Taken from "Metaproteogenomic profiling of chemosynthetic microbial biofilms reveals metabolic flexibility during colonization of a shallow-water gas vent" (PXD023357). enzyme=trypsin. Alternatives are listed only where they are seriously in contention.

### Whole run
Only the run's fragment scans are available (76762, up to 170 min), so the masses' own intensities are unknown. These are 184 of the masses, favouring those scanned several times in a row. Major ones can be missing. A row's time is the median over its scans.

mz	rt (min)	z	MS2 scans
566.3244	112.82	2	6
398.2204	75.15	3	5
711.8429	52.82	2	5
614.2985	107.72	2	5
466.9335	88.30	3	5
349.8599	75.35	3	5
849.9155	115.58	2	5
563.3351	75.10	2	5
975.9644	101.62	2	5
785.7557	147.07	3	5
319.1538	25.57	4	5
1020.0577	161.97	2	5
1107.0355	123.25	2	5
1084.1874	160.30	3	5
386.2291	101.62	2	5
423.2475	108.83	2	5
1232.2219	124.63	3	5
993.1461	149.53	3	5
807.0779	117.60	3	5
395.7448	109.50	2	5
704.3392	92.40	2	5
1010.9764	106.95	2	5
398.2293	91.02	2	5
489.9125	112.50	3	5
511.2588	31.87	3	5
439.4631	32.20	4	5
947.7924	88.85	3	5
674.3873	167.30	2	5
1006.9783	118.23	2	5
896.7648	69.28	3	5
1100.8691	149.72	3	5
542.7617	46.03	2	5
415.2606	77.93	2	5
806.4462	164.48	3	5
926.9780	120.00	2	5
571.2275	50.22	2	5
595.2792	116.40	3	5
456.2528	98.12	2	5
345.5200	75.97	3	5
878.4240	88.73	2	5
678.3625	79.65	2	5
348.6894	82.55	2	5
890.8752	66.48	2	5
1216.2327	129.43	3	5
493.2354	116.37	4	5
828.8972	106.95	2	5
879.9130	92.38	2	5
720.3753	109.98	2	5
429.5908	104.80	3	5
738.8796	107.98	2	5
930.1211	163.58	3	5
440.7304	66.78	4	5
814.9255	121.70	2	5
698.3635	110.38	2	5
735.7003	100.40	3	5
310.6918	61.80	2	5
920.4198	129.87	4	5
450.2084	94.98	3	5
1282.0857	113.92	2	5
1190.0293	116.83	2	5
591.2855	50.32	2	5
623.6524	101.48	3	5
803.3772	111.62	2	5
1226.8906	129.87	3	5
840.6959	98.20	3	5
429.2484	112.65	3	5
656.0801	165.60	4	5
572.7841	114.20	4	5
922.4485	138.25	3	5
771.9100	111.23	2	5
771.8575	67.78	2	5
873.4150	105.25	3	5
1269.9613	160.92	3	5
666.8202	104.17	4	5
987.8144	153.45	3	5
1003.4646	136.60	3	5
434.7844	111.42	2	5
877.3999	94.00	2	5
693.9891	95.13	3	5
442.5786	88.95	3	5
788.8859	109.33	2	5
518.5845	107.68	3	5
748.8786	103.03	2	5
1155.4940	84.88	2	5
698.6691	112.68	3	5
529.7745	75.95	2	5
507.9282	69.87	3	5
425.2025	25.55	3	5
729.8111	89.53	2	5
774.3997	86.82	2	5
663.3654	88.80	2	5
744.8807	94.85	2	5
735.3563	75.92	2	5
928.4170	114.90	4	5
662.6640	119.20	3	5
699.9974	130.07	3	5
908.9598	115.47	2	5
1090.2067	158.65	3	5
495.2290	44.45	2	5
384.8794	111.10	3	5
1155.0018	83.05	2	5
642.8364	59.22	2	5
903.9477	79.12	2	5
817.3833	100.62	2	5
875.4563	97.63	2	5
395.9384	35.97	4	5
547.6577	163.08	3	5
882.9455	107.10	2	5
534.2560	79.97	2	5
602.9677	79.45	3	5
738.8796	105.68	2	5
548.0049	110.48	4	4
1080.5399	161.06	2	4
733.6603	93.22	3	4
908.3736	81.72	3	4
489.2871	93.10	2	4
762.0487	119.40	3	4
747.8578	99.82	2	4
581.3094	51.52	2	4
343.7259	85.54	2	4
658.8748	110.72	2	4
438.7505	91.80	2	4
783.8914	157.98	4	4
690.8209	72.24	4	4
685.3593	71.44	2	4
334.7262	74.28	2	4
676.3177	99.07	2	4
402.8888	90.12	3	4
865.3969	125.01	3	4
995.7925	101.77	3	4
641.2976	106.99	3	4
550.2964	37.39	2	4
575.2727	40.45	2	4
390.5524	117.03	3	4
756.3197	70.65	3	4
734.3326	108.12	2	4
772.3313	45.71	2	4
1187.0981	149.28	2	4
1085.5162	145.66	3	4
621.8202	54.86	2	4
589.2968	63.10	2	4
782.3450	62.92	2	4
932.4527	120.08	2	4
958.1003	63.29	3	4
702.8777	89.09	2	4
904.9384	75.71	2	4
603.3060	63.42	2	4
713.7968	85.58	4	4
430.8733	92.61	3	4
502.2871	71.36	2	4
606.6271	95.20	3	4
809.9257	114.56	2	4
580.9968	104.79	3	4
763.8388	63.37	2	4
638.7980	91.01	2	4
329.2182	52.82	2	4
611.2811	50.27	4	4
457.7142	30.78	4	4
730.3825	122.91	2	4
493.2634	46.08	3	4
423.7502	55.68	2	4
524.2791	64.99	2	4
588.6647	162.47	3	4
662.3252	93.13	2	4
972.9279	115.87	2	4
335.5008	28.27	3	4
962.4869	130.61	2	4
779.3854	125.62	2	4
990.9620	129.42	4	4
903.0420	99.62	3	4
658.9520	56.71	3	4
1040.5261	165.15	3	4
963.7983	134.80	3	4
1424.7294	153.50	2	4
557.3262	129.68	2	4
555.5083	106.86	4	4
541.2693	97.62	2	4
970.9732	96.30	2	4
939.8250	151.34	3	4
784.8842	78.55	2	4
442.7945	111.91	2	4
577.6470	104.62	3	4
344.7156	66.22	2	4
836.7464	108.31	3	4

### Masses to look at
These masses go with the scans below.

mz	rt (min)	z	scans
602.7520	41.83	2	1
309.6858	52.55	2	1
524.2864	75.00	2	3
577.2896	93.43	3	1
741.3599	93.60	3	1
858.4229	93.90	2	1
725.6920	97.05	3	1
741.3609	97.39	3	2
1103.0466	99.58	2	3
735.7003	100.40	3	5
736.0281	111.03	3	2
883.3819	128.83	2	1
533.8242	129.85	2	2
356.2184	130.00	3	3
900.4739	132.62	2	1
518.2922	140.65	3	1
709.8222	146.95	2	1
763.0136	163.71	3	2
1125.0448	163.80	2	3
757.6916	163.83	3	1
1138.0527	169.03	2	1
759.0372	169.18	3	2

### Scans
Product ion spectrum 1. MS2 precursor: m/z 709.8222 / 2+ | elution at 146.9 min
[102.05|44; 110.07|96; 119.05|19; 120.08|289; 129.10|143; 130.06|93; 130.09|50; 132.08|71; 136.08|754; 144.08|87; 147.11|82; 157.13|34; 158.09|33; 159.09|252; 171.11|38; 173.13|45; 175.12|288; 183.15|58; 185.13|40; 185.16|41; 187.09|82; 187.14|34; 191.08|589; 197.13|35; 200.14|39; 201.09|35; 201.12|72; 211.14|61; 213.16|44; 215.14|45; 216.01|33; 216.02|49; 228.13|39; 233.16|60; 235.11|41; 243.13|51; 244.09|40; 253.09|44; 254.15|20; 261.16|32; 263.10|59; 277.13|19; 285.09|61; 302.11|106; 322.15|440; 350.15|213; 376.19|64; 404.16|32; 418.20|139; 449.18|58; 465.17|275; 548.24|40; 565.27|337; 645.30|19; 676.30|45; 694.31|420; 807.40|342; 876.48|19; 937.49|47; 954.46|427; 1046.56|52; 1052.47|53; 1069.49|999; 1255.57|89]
Top candidate: YWDFLEFGADR
Chance of being right: 0.99
Fragment matches:
- y_1, 175.12
- y_4, 418.20
- y_5, 565.27
- y_6, 694.31
- y_7, 807.40
- y_8, 954.46
- y_9, 1069.49
- y_10, 1255.57
- b_2, 350.15
- b_3, 465.17
- y_1-NH3, 158.09
- y_5-NH3, 548.24
- y_6-H2O, 676.30
- y_9-NH3, 1052.47
- a_2, 322.15
- int LE-CO, 215.14
- int FL-CO, 233.16
- int DF-CO, 235.11
- int LE, 243.13
- int GAD, 244.09
- int FL, 261.16
- int DF, 263.10
- int WD, 302.11
- int DFL, 376.19
- int WDF, 449.18
- E immonium, 102.05
- F immonium, 120.08
- Y immonium, 136.08
- W immonium, 159.09

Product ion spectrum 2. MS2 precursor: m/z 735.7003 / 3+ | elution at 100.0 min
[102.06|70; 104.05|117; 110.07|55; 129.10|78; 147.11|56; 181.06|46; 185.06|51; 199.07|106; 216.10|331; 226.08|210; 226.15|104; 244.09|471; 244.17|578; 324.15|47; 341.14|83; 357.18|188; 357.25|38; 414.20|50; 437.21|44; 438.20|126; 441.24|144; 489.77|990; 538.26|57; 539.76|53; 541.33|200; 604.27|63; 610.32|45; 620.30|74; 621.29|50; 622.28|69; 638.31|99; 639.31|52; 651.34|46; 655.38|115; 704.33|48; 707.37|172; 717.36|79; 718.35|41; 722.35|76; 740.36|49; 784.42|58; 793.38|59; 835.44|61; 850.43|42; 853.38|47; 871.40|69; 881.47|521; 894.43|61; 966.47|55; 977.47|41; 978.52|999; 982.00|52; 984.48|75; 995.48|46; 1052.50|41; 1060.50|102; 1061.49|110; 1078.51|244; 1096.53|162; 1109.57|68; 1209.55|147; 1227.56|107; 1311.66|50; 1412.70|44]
Top candidate: NELGIEHTTTMPPENPSLPK
Chance of being right: 0.99
Fragment matches:
- y_1, 147.11
- y_2, 244.17
- y_3, 357.25
- y_5, 541.33
- y_6, 655.38
- y_7, 784.42
- y_8, 881.47
- y_8++, 441.24
- y_9, 978.52
- y_9++, 489.77
- y_10, 1109.57
- y_12, 1311.66
- y_13, 1412.70
- b_2, 244.09
- b_3, 357.18
- b_4, 414.20
- b_7, 793.38
- b_8, 894.43
- b_9, 995.48
- b_10, 1096.53
- b_11, 1227.56
- y_1-H2O, 129.10
- y_2-H2O, 226.15
- b_2-H2O, 226.08
- b_6-H2O, 638.31
- b_9-H2O, 977.47
- b_10-H2O, 1078.51
- b_10-H2O++, 539.76
- b_11-H2O, 1209.55
- a_2, 216.10
- int PPE, 324.15
- int PEN, 341.14
- int GIEH, 437.21
- int PPEN, 438.20
- int PPENPS, 622.28
- E immonium, 102.06
- M immonium, 104.05
- H immonium, 110.07

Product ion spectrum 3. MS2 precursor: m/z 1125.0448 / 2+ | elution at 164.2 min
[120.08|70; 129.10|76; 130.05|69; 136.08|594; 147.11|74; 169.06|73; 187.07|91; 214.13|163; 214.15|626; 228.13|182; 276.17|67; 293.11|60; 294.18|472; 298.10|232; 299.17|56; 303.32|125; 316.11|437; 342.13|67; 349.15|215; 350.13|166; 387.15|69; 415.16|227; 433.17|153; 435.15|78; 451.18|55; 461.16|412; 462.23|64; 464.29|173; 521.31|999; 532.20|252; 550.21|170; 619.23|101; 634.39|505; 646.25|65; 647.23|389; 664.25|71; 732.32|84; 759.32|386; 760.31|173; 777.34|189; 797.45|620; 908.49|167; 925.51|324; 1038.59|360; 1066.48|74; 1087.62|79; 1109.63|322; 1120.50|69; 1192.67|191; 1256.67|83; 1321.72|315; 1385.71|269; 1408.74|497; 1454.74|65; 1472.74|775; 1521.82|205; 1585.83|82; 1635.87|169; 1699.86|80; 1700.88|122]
Top candidate: EGEYANLSEM[+15.9949]ALQYLGGIFK
Chance of being right: 0.99
Fragment matches:
- y_1, 147.11
- y_2, 294.18
- y_4, 464.29
- y_5, 521.31
- y_6, 634.39
- y_7, 797.45
- y_8, 925.51
- y_9, 1038.59
- y_10, 1109.63
- y_11, 1256.67
- y_12, 1385.71
- y_13, 1472.74
- y_14, 1585.83
- y_15, 1699.86
- b_2, 187.07
- b_3, 316.11
- b_5, 550.21
- b_6, 664.25
- b_7, 777.34
- y_1-H2O, 129.10
- y_2-H2O, 276.17
- y_8-NH3, 908.49
- y_11-CH4SO, 1192.67
- y_12-CH4SO, 1321.72
- y_13-CH4SO, 1408.74
- y_13-H2O, 1454.74
- y_14-CH4SO, 1521.82
- y_15-CH4SO, 1635.87
- b_2-H2O, 169.06
- b_3-H2O, 298.10
- b_4-H2O, 461.16
- b_5-H2O, 532.20
- b_6-H2O, 646.25
- b_6-NH3, 647.23
- b_7-H2O, 759.32
- b_7-NH3, 760.31
- int NL, 228.13
- int EY, 293.11
- int ANL, 299.17
- int YAN, 349.15
- int GEY, 350.13
- int SEM[+15.9949]A, 435.15
- int YANL, 462.23
- F immonium, 120.08
- Y immonium, 136.08
- y_15 M+1, 1700.88

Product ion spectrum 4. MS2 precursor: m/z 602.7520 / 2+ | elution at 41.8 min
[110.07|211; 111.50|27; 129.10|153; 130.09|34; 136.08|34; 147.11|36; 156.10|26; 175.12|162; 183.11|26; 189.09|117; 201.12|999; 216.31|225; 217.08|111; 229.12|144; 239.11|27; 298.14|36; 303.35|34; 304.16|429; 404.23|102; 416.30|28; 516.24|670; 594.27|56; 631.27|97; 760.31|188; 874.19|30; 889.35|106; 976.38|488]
Top candidate: DISEEDPDER
Chance of being right: 0.99
Fragment matches:
- y_1, 175.12
- y_2, 304.16
- y_4, 516.24
- y_5, 631.27
- y_6, 760.31
- y_7, 889.35
- y_8, 976.38
- b_2, 229.12
- b_3-H2O, 298.14
- a_2, 201.12
- int SE-CO, 189.09
- int SE, 217.08

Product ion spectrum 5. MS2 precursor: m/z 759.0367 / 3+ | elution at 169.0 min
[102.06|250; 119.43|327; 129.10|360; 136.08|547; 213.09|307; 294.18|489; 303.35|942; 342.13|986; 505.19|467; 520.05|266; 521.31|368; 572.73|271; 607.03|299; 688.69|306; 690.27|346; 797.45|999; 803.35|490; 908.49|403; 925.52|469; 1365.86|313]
Top candidate: [+26.0157]-EGEYANLSEM[+15.9949]ALQYLGGIFK
Chance of being right: 0.40
Fragment matches:
- y_2, 294.18
- y_5, 521.31
- y_7, 797.45
- y_8, 925.52
- b_2, 213.09
- b_3, 342.13
- b_4, 505.19
- b_6, 690.27
- b_7, 803.35
- y_1-H2O, 129.10
- y_8-NH3, 908.49
- E immonium, 102.06
- Y immonium, 136.08

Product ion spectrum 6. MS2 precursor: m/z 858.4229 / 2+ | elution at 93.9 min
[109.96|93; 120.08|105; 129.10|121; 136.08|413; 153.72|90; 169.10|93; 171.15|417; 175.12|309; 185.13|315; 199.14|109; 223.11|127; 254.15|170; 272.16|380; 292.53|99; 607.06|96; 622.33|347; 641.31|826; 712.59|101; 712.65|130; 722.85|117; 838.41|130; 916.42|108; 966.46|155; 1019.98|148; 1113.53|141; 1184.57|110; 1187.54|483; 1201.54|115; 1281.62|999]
Top candidate: LASYPAFQTDGKFDR
Chance of being right: 0.99
Fragment matches:
- y_1, 175.12
- y_5, 622.33
- y_7, 838.41
- y_8, 966.46
- y_9, 1113.53
- y_10, 1184.57
- y_11, 1281.62
- y_11++, 641.31
- y_12++, 722.85
- b_2, 185.13
- b_3, 272.16
- b_3-H2O, 254.15
- int PA, 169.10
- F immonium, 120.08
- Y immonium, 136.08

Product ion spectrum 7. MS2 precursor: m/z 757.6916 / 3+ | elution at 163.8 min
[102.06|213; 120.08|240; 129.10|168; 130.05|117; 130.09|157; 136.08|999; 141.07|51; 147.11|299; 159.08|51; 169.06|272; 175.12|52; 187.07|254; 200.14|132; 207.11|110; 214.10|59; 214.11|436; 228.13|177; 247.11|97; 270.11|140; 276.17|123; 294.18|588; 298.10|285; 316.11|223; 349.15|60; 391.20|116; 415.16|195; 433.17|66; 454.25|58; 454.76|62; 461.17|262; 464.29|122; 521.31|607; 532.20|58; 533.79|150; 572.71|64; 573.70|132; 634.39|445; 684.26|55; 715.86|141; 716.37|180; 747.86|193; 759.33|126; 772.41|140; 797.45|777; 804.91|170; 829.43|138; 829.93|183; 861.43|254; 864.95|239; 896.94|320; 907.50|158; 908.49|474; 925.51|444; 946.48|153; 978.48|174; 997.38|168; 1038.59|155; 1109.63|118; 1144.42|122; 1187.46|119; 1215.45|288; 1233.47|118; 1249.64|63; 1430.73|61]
Compared with scan 3, the neutral mass is about 21.98 Da heavier. Shared peaks include that scan's y_2, y_4, y_5, y_6, y_7, y_8, y_9 and y_10.
Top candidate: EGEYANLSEM[+15.9949]ALQYLGGIFK + a sodium ion in place of a proton (+21.982 Da) (site open)
Chance of being right: 0.90
Fragment matches:
- y_1, 147.11
- y_2, 294.18
- y_4, 464.29
- y_5, 521.31
- y_6, 634.39
- y_7, 797.45
- y_8, 925.51
- y_9, 1038.59
- y_10, 1109.63
- y_13++, 747.86
- y_15++, 861.43
- y_16++, 896.94
- y_17++, 978.48
- b_2, 187.07
- b_3, 316.11
- b_11, 1233.47
- y_1-H2O, 129.10
- y_1-NH3, 130.09
- y_2-H2O, 276.17
- y_8-NH3, 908.49
- y_13-CH4SO, 1430.73
- y_13-CH4SO++, 715.86
- y_15-CH4SO++, 829.43
- y_16-CH4SO++, 864.95
- y_17-CH4SO++, 946.48
- b_2-H2O, 169.06
- b_3-H2O, 298.10
- b_4-H2O, 461.17
- b_5-H2O, 532.20
- b_7-H2O, 759.33
- b_9-H2O, 997.38
- b_10-H2O, 1144.42
- b_11-H2O, 1215.45
- a_1, 102.06
- a_2, 159.08
- int NL-CO, 200.14
- int NL, 228.13
- int YAN, 349.15
- int YLGG, 391.20
- F immonium, 120.08
- Y immonium, 136.08
- y_13-CH4SO++ M+1, 716.37
- y_15-CH4SO++ M+1, 829.93

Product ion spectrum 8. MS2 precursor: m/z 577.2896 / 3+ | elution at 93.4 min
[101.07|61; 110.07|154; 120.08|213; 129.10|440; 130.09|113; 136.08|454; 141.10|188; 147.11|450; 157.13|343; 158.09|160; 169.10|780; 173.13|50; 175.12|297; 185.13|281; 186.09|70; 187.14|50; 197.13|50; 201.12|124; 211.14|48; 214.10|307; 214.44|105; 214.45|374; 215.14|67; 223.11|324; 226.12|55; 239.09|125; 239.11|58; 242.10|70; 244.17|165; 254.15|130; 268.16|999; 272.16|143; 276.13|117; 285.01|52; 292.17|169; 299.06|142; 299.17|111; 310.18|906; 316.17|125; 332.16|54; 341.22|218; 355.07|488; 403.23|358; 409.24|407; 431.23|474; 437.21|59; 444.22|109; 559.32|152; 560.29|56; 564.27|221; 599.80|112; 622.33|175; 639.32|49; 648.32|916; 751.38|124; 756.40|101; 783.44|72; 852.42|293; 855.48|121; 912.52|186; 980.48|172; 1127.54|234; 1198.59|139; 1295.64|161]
Top candidate: no peptide assigned

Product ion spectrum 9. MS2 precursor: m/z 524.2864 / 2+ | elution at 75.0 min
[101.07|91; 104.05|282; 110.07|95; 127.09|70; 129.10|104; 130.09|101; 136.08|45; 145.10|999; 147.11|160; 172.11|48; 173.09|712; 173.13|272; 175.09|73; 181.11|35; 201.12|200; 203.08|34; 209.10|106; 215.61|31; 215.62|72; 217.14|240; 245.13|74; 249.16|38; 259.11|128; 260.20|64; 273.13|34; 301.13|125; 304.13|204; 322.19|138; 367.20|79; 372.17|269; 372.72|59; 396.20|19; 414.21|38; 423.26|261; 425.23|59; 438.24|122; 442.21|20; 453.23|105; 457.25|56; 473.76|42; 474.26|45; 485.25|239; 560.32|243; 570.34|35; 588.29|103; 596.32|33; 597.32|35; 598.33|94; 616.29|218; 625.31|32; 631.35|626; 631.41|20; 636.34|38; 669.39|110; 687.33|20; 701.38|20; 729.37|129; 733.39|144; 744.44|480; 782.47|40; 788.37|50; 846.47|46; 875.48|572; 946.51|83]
Top candidate: ATMLYHALK
Chance of being right: 0.75
Not ruled out: TAMLYHALK (confidence 0.20)
Fragment matches (first sequence):
- y_1, 147.11
- y_2, 260.20
- y_5, 631.35
- y_6, 744.44
- y_6++, 372.72
- y_7, 875.48
- y_7++, 438.24
- b_2, 173.09
- b_3, 304.13
- b_7, 788.37
- y_1-H2O, 129.10
- y_1-NH3, 130.09
- a_2, 145.10
- int HA-CO, 181.11
- int HA, 209.10
- int ML-CO, 217.14
- int ML, 245.13
- int YH-CO, 273.13
- int YH, 301.13
- int HAL, 322.19
- int YHA, 372.17
- int LYH, 414.21
- int LYHA, 485.25
- M immonium, 104.05
- H immonium, 110.07
- Y immonium, 136.08

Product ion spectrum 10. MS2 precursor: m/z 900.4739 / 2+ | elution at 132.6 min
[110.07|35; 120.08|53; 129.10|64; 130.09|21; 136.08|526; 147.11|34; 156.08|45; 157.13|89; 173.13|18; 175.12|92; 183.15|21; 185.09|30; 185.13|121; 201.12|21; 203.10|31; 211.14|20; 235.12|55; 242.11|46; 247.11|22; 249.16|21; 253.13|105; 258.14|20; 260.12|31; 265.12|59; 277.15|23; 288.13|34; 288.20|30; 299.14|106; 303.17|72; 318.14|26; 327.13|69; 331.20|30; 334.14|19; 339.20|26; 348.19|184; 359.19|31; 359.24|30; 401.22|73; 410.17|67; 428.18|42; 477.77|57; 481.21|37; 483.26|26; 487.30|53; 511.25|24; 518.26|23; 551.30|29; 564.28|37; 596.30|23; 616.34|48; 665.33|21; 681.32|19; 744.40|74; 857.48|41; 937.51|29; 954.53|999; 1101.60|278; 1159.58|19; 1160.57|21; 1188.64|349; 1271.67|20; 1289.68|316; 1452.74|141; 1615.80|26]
Top candidate: not identified

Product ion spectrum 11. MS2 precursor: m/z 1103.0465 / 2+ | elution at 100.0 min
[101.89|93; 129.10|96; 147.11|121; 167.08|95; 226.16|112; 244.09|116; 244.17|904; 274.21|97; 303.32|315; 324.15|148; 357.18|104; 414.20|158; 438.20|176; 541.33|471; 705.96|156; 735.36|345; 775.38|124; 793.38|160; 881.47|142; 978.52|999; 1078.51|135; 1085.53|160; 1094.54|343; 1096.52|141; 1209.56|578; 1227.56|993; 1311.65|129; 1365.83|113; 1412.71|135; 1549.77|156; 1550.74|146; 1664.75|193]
Same neutral mass as scan 2, in a different charge state and at about the same time. Recurring here: scan 2's b_11, y_1, y_2, y_5, y_8, y_9, y_12 and y_13.
Top candidate: NELGIEHTTTMPPENPSLPK
Chance of being right: 0.99
Fragment matches:
- y_1, 147.11
- y_2, 244.17
- y_5, 541.33
- y_8, 881.47
- y_9, 978.52
- y_12, 1311.65
- y_13, 1412.71
- y_14, 1549.77
- y_14++, 775.38
- b_2, 244.09
- b_3, 357.18
- b_4, 414.20
- b_7, 793.38
- b_10, 1096.52
- b_11, 1227.56
- b_14, 1550.74
- b_15, 1664.75
- y_1-H2O, 129.10
- y_2-H2O, 226.16
- b_10-H2O, 1078.51
- b_11-H2O, 1209.56
- prec-NH3++, 1094.54
- int PPE, 324.15
- int PPEN, 438.20

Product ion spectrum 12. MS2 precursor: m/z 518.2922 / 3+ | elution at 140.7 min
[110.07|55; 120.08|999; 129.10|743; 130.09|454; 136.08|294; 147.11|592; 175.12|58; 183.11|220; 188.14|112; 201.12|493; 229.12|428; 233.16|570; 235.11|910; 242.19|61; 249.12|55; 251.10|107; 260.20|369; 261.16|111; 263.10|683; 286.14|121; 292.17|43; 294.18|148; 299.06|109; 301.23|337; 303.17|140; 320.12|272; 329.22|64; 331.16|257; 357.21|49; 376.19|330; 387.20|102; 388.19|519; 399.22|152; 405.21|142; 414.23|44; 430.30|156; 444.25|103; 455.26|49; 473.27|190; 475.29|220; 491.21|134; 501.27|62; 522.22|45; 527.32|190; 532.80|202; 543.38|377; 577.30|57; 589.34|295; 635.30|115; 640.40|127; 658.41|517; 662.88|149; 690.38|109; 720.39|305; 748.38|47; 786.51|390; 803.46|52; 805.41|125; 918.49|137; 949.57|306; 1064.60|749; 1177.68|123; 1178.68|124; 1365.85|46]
Top candidate: none found

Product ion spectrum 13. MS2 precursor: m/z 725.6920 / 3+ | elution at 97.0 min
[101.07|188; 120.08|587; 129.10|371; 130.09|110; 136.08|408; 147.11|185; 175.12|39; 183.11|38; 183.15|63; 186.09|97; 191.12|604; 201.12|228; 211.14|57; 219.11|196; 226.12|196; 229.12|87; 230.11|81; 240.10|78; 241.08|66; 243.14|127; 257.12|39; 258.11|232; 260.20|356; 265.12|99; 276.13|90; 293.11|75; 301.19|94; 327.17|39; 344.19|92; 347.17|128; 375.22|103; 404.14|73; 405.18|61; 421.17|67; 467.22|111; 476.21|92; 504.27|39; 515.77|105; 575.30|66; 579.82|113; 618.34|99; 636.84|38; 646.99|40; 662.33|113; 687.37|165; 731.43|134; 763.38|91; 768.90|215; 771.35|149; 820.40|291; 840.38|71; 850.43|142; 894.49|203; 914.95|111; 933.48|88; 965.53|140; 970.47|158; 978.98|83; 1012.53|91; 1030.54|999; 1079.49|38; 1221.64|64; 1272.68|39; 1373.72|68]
Top candidate: AFQEYYTNKPLGSATEDLK
Chance of being right: 0.98
Fragment matches:
- y_1, 147.11
- y_2, 260.20
- y_3, 375.22
- y_4, 504.27
- y_7, 763.38
- y_8, 820.40
- y_9, 933.48
- y_10, 1030.54
- y_10++, 515.77
- y_11++, 579.82
- y_12, 1272.68
- y_12++, 636.84
- y_13, 1373.72
- y_13++, 687.37
- y_14++, 768.90
- y_15++, 850.43
- y_16++, 914.95
- y_17++, 978.98
- b_2, 219.11
- b_3, 347.17
- b_4, 476.21
- y_1-H2O, 129.10
- y_1-NH3, 130.09
- y_10-H2O, 1012.53
- y_17-NH3++, 970.47
- a_2, 191.12
- int PL-CO, 183.15
- int DL-CO, 201.12
- int PL, 211.14
- int DL, 229.12
- int QE-CO, 230.11
- int QE-H2O, 240.10
- int NK, 243.14
- int QE, 258.11
- int YT, 265.12
- int FQ, 276.13
- int EY, 293.11
- int TNK, 344.19
- int FQE, 405.18
- int QEY, 421.17
- Q immonium, 101.07
- F immonium, 120.08
- Y immonium, 136.08

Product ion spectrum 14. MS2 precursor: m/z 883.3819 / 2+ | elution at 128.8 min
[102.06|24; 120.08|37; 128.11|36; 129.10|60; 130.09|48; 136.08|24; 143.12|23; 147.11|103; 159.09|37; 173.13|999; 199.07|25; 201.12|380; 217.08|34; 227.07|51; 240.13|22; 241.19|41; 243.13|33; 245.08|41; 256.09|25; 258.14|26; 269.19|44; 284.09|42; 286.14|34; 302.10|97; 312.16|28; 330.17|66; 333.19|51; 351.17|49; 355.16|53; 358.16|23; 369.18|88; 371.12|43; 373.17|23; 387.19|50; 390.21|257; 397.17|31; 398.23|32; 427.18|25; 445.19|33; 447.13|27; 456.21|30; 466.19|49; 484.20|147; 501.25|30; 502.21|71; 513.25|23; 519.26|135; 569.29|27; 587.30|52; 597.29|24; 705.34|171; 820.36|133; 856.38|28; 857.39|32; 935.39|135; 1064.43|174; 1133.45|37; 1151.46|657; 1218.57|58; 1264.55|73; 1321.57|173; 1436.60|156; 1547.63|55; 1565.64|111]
Top candidate: no confident match

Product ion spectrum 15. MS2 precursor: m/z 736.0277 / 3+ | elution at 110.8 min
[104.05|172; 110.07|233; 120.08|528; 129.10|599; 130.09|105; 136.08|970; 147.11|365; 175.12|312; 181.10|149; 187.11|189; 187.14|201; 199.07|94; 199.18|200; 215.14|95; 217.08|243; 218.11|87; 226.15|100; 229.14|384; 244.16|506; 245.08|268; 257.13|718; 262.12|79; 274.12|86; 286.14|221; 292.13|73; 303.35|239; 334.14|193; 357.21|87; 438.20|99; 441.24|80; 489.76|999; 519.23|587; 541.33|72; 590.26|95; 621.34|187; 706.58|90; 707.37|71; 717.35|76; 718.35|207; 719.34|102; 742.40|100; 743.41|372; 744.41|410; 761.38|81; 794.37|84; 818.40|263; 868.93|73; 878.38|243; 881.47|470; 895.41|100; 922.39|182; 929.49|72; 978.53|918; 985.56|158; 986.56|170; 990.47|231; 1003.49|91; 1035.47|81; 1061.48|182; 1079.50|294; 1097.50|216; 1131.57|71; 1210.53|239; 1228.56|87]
Against scan 2, this peptide measures about 0.98 Da heavier. Recurring here: that scan's y_1, y_2, y_5, y_8, y_8++, y_9 and y_9++. Shifted by that mass: that scan's b_2 to 245.08, b_7 to 794.37, b_8 to 895.41, b_10 to 1097.50, b_11 to 1228.56.
Top candidate: N[+0.9840]ELGIEHTTTMPPENPSLPK
Chance of being right: 0.90
Fragment matches:
- y_1, 147.11
- y_2, 244.16
- y_5, 541.33
- y_8, 881.47
- y_8++, 441.24
- y_9, 978.53
- y_9++, 489.76
- b_2, 245.08
- b_7, 794.37
- b_8, 895.41
- b_10, 1097.50
- b_11, 1228.56
- y_1-H2O, 129.10
- y_1-NH3, 130.09
- y_2-H2O, 226.15
- b_8-NH3, 878.38
- b_10-H2O, 1079.50
- b_11-H2O, 1210.53
- a_2, 217.08
- int PPEN, 438.20
- M immonium, 104.05
- H immonium, 110.07

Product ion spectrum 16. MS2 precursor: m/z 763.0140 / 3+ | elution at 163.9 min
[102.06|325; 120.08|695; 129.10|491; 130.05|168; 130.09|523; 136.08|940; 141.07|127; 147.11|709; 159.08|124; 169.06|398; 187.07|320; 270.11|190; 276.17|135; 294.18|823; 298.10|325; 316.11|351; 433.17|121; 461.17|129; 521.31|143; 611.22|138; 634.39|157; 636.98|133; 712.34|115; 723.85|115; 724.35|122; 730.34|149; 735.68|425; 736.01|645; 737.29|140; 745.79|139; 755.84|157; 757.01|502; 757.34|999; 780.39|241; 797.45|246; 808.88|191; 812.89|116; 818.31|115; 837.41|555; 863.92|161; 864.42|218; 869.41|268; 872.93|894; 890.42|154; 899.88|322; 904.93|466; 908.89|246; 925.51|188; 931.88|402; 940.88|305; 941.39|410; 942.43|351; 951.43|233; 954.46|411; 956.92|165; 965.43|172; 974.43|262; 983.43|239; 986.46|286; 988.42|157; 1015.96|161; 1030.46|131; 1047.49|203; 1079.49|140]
Relative to scan 3, the neutral mass is about 37.95 Da heavier. Recurring here: that scan's b_2, b_3, y_1, y_2, y_5, y_6, y_7 and y_8.
Top candidate: EGEYANLSEM[+15.9949]ALQYLGGIFK with a calcium ion in place of two protons (+37.947 Da); the site is not settled
Chance of being right: 0.90
Fragment matches:
- y_1, 147.11
- y_2, 294.18
- y_5, 521.31
- y_6, 634.39
- y_7, 797.45
- y_8, 925.51
- y_13++, 755.84
- y_15++, 869.41
- y_16++, 904.93
- y_17++, 986.46
- y_19++, 1079.49
- b_2, 187.07
- b_3, 316.11
- y_1-H2O, 129.10
- y_1-NH3, 130.09
- y_2-H2O, 276.17
- y_13-CH4SO++, 723.85
- y_15-CH4SO++, 837.41
- y_16-CH4SO++, 872.93
- y_17-CH4SO++, 954.46
- y_19-CH4SO++, 1047.49
- b_2-H2O, 169.06
- b_3-H2O, 298.10
- b_4-H2O, 461.17
- a_1, 102.06
- a_2, 159.08
- prec-H2O+++, 757.01
- prec-NH3+++, 757.34
- F immonium, 120.08
- Y immonium, 136.08
- y_13-CH4SO++ M+1, 724.35

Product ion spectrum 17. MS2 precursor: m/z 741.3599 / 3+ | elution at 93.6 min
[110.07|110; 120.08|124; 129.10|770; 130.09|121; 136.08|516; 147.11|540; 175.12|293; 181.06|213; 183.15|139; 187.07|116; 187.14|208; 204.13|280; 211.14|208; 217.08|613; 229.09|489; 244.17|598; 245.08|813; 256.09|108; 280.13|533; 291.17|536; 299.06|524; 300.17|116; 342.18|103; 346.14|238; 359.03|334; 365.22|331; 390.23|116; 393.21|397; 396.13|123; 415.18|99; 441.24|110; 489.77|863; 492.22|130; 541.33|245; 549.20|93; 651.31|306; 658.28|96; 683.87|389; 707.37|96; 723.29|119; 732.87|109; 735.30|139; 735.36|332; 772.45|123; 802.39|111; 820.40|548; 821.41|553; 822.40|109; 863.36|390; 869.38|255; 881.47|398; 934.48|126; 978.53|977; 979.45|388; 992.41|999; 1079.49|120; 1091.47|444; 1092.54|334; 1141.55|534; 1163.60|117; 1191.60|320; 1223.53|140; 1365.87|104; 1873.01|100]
Relative to scan 15, this peptide measures about 16.00 Da heavier. The peaks in common include scan 15's b_2, y_1, y_2, y_5, y_8, y_8++ and y_9++.
Top candidate: N[+0.9840]ELGIEHTTTM[+15.9949]PPENPSLPK
Chance of being right: 0.90
Fragment matches:
- y_1, 147.11
- y_2, 244.17
- y_5, 541.33
- y_8, 881.47
- y_8++, 441.24
- y_9++, 489.77
- b_2, 245.08
- b_4, 415.18
- y_1-H2O, 129.10
- y_1-NH3, 130.09
- b_10-H2O, 1079.49
- a_2, 217.08
- H immonium, 110.07

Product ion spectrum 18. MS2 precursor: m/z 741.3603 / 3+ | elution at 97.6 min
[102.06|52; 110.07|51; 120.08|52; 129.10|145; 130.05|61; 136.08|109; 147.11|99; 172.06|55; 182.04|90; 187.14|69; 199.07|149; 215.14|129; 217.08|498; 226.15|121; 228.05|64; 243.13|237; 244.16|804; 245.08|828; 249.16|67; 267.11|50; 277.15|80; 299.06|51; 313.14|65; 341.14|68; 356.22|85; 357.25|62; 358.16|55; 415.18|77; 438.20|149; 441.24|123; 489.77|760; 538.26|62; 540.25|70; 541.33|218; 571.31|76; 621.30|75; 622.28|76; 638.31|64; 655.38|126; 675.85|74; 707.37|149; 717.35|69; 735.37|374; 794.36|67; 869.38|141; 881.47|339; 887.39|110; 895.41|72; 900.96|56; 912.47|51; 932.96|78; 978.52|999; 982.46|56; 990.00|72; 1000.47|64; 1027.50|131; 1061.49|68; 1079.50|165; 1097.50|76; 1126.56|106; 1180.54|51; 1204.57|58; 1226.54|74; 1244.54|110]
The same precursor as scan 17, but 4 min later. Shared peaks include scan 17's b_2, b_4, y_1, y_2, y_5, y_8, y_8++ and y_9++.
Top candidate: N[+0.9840]ELGIEHTTTM[+15.9949]PPENPSLPK
Chance of being right: 0.98
Fragment matches:
- y_1, 147.11
- y_2, 244.16
- y_3, 357.25
- y_5, 541.33
- y_6, 655.38
- y_8, 881.47
- y_8++, 441.24
- y_9, 978.52
- y_9++, 489.77
- y_17++, 932.96
- b_2, 245.08
- b_3, 358.16
- b_4, 415.18
- b_7, 794.36
- b_8, 895.41
- b_10, 1097.50
- b_11, 1244.54
- y_1-H2O, 129.10
- y_2-H2O, 226.15
- y_17-CH4SO++, 900.96
- b_2-NH3, 228.05
- b_10-H2O, 1079.50
- b_10-H2O++, 540.25
- b_11-CH4SO, 1180.54
- b_11-H2O, 1226.54
- a_2, 217.08
- int EL-CO, 215.14
- int EL, 243.13
- int EH, 267.11
- int PEN, 341.14
- int PPEN, 438.20
- int PPENPS, 622.28
- int PENPSL, 638.31
- E immonium, 102.06
- H immonium, 110.07

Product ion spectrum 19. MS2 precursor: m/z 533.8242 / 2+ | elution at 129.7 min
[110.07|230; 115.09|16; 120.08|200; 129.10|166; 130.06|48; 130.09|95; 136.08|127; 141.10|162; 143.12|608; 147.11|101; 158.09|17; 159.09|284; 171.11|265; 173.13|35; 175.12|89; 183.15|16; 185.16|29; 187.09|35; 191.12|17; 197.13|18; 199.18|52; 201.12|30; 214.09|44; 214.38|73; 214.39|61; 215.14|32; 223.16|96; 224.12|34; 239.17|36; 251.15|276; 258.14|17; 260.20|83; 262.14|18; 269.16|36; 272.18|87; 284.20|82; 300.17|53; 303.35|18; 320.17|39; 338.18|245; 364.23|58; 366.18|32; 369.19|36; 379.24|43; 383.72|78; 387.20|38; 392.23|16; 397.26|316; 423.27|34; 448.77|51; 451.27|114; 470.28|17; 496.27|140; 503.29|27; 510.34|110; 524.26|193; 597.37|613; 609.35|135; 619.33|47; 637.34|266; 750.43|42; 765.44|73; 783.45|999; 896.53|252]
Top candidate: GLIWSLHLK
Chance of being right: 0.99
Fragment matches:
- y_1, 147.11
- y_2, 260.20
- y_3, 397.26
- y_4, 510.34
- y_5, 597.37
- y_6, 783.45
- y_6++, 392.23
- y_7, 896.53
- y_7++, 448.77
- b_2, 171.11
- b_3, 284.20
- b_4, 470.28
- y_1-H2O, 129.10
- y_1-NH3, 130.09
- y_3-H2O, 379.24
- y_6-H2O, 765.44
- y_6-NH3++, 383.72
- a_2, 143.12
- int SL-CO, 173.13
- int SL, 201.12
- int LH-CO, 223.16
- int LH, 251.15
- int IW-CO, 272.18
- int IW, 300.17
- int SLH-H2O, 320.17
- int SLH, 338.18
- int LHL, 364.23
- int IWS-H2O, 369.19
- int IWS, 387.20
- int SLHL, 451.27
- int WSLH, 524.26
- H immonium, 110.07
- W immonium, 159.09

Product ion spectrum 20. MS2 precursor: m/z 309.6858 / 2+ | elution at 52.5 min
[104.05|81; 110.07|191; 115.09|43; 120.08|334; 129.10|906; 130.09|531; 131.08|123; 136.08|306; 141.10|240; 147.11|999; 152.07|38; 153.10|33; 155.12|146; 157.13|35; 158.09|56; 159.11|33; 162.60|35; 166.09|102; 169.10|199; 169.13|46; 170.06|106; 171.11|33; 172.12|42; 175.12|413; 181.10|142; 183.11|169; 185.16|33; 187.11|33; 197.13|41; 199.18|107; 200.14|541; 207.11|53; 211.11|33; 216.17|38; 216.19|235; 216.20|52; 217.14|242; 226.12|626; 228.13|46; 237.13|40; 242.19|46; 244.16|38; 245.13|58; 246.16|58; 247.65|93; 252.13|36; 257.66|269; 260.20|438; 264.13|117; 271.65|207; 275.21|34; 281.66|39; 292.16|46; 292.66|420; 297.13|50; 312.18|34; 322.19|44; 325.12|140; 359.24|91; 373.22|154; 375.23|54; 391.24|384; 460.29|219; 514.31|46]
Top candidate: no peptide assigned

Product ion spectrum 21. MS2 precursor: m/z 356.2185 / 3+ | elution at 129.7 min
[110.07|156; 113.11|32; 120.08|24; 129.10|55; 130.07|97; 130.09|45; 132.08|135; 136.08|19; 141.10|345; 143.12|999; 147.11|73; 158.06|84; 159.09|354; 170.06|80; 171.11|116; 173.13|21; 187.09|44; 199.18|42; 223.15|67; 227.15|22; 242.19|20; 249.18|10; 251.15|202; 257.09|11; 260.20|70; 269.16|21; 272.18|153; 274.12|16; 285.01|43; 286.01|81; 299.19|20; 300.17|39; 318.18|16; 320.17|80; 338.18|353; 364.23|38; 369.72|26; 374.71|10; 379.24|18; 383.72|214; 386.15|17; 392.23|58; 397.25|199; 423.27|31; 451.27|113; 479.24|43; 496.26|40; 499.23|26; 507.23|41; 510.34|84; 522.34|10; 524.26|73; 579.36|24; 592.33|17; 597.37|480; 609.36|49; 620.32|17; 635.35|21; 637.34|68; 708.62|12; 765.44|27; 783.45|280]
The same neutral mass as scan 19, in a different charge state and at about the same time. Shared peaks include scan 19's b_2, y_1, y_2, y_3, y_4, y_5, y_6 and y_6++.
Top candidate: GLIWSLHLK
Chance of being right: 0.99
Fragment matches:
- y_1, 147.11
- y_2, 260.20
- y_3, 397.25
- y_4, 510.34
- y_5, 597.37
- y_5++, 299.19
- y_6, 783.45
- y_6++, 392.23
- b_2, 171.11
- y_1-H2O, 129.10
- y_1-NH3, 130.09
- y_2-H2O, 242.19
- y_3-H2O, 379.24
- y_5-H2O, 579.36
- y_6-H2O, 765.44
- y_6-NH3++, 383.72
- a_2, 143.12
- int LH-CO, 223.15
- int LH, 251.15
- int IW-CO, 272.18
- int WS, 274.12
- int IW, 300.17
- int SLH-H2O, 320.17
- int SLH, 338.18
- int LHL, 364.23
- int SLHL, 451.27
- int WSLH, 524.26
- H immonium, 110.07
- W immonium, 159.09

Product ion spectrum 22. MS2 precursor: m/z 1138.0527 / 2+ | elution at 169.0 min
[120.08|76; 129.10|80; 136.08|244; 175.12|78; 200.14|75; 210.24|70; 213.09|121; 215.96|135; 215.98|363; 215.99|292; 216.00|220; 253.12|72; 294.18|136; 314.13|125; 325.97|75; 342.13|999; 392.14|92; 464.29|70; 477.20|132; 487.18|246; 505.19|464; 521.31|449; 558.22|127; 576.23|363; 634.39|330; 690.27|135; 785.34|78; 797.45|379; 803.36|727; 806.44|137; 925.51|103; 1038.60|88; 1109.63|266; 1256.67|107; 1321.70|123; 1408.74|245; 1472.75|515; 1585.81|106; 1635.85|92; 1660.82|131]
Against scan 3, the neutral mass is about 26.02 Da heavier. Shared peaks include that scan's y_6, y_7, y_8, y_9, y_10, y_11, y_13 and y_14. Shifted by that mass: that scan's b_2 to 213.09, b_3 to 342.13, b_5 to 576.23, b_6 to 690.27, b_7 to 803.36.
Top candidate: [+26.0157]-EGEYANLSEM[+15.9949]ALQYLGGIFK
Chance of being right: 0.90
Fragment matches:
- y_2, 294.18
- y_4, 464.29
- y_5, 521.31
- y_6, 634.39
- y_7, 797.45
- y_8, 925.51
- y_9, 1038.60
- y_10, 1109.63
- y_11, 1256.67
- y_13, 1472.75
- y_14, 1585.81
- b_2, 213.09
- b_3, 342.13
- b_4, 505.19
- b_5, 576.23
- b_6, 690.27
- b_7, 803.36
- y_1-H2O, 129.10
- y_12-CH4SO, 1321.70
- y_13-CH4SO, 1408.74
- b_4-H2O, 487.18
- b_5-H2O, 558.22
- b_7-H2O, 785.34
- a_3, 314.13
- a_4, 477.20
- F immonium, 120.08
- Y immonium, 136.08

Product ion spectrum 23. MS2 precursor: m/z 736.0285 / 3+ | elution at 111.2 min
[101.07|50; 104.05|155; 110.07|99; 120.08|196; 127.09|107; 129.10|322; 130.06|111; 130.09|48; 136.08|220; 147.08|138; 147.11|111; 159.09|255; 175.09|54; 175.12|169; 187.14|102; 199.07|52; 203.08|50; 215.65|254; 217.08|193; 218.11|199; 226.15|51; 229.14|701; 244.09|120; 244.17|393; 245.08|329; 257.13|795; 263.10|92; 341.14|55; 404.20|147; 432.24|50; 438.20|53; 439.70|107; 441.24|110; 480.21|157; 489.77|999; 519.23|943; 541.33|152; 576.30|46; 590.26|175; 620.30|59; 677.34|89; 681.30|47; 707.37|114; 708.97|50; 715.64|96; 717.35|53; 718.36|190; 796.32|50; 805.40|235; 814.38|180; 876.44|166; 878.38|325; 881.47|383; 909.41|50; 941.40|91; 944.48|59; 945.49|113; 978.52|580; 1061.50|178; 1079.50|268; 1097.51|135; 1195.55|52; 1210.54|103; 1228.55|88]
The same precursor as scan 15 and at about the same time. The peaks in common include that scan's b_11, y_1, y_2, y_5, y_8, y_8++, y_9 and y_9++.
Top candidate: N[+0.9840]ELGIEHTTTMPPENPSLPK
Chance of being right: 0.85
Fragment matches:
- y_1, 147.11
- y_2, 244.17
- y_5, 541.33
- y_8, 881.47
- y_8++, 441.24
- y_9, 978.52
- y_9++, 489.77
- b_2, 245.08
- b_10, 1097.51
- b_11, 1228.55
- y_1-H2O, 129.10
- y_1-NH3, 130.09
- y_2-H2O, 226.15
- b_8-NH3++, 439.70
- b_10-H2O, 1079.50
- b_11-H2O, 1210.54
- a_2, 217.08
- int PEN, 341.14
- int PPEN, 438.20
- M immonium, 104.05
- H immonium, 110.07

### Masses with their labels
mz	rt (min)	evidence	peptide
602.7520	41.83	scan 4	DISEEDPDER
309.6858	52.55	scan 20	unknown
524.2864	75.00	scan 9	ATMLYHALK (uncertain)
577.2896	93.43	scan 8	unknown
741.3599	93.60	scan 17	N[+0.9840]ELGIEHTTTM[+15.9949]PPENPSLPK
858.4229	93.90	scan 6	LASYPAFQTDGKFDR
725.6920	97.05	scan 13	AFQEYYTNKPLGSATEDLK
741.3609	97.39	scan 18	N[+0.9840]ELGIEHTTTM[+15.9949]PPENPSLPK
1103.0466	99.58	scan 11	NELGIEHTTTMPPENPSLPK
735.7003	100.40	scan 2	NELGIEHTTTMPPENPSLPK
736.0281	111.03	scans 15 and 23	N[+0.9840]ELGIEHTTTMPPENPSLPK
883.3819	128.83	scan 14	unknown
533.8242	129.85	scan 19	GLIWSLHLK
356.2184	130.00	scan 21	GLIWSLHLK
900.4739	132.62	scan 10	unknown
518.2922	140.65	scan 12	unknown
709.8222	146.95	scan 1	YWDFLEFGADR
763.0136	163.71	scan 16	EGEYANLSEM[+15.9949]ALQYLGGIFK, carrying a calcium ion in place of two protons (+37.947 Da) at an undetermined site
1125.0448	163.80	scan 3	EGEYANLSEM[+15.9949]ALQYLGGIFK
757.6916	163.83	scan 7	EGEYANLSEM[+15.9949]ALQYLGGIFK + a sodium ion in place of a proton (+21.982 Da) (site open)
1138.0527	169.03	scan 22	[+26.0157]-EGEYANLSEM[+15.9949]ALQYLGGIFK
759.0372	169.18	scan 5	[+26.0157]-EGEYANLSEM[+15.9949]ALQYLGGIFK (only a guess)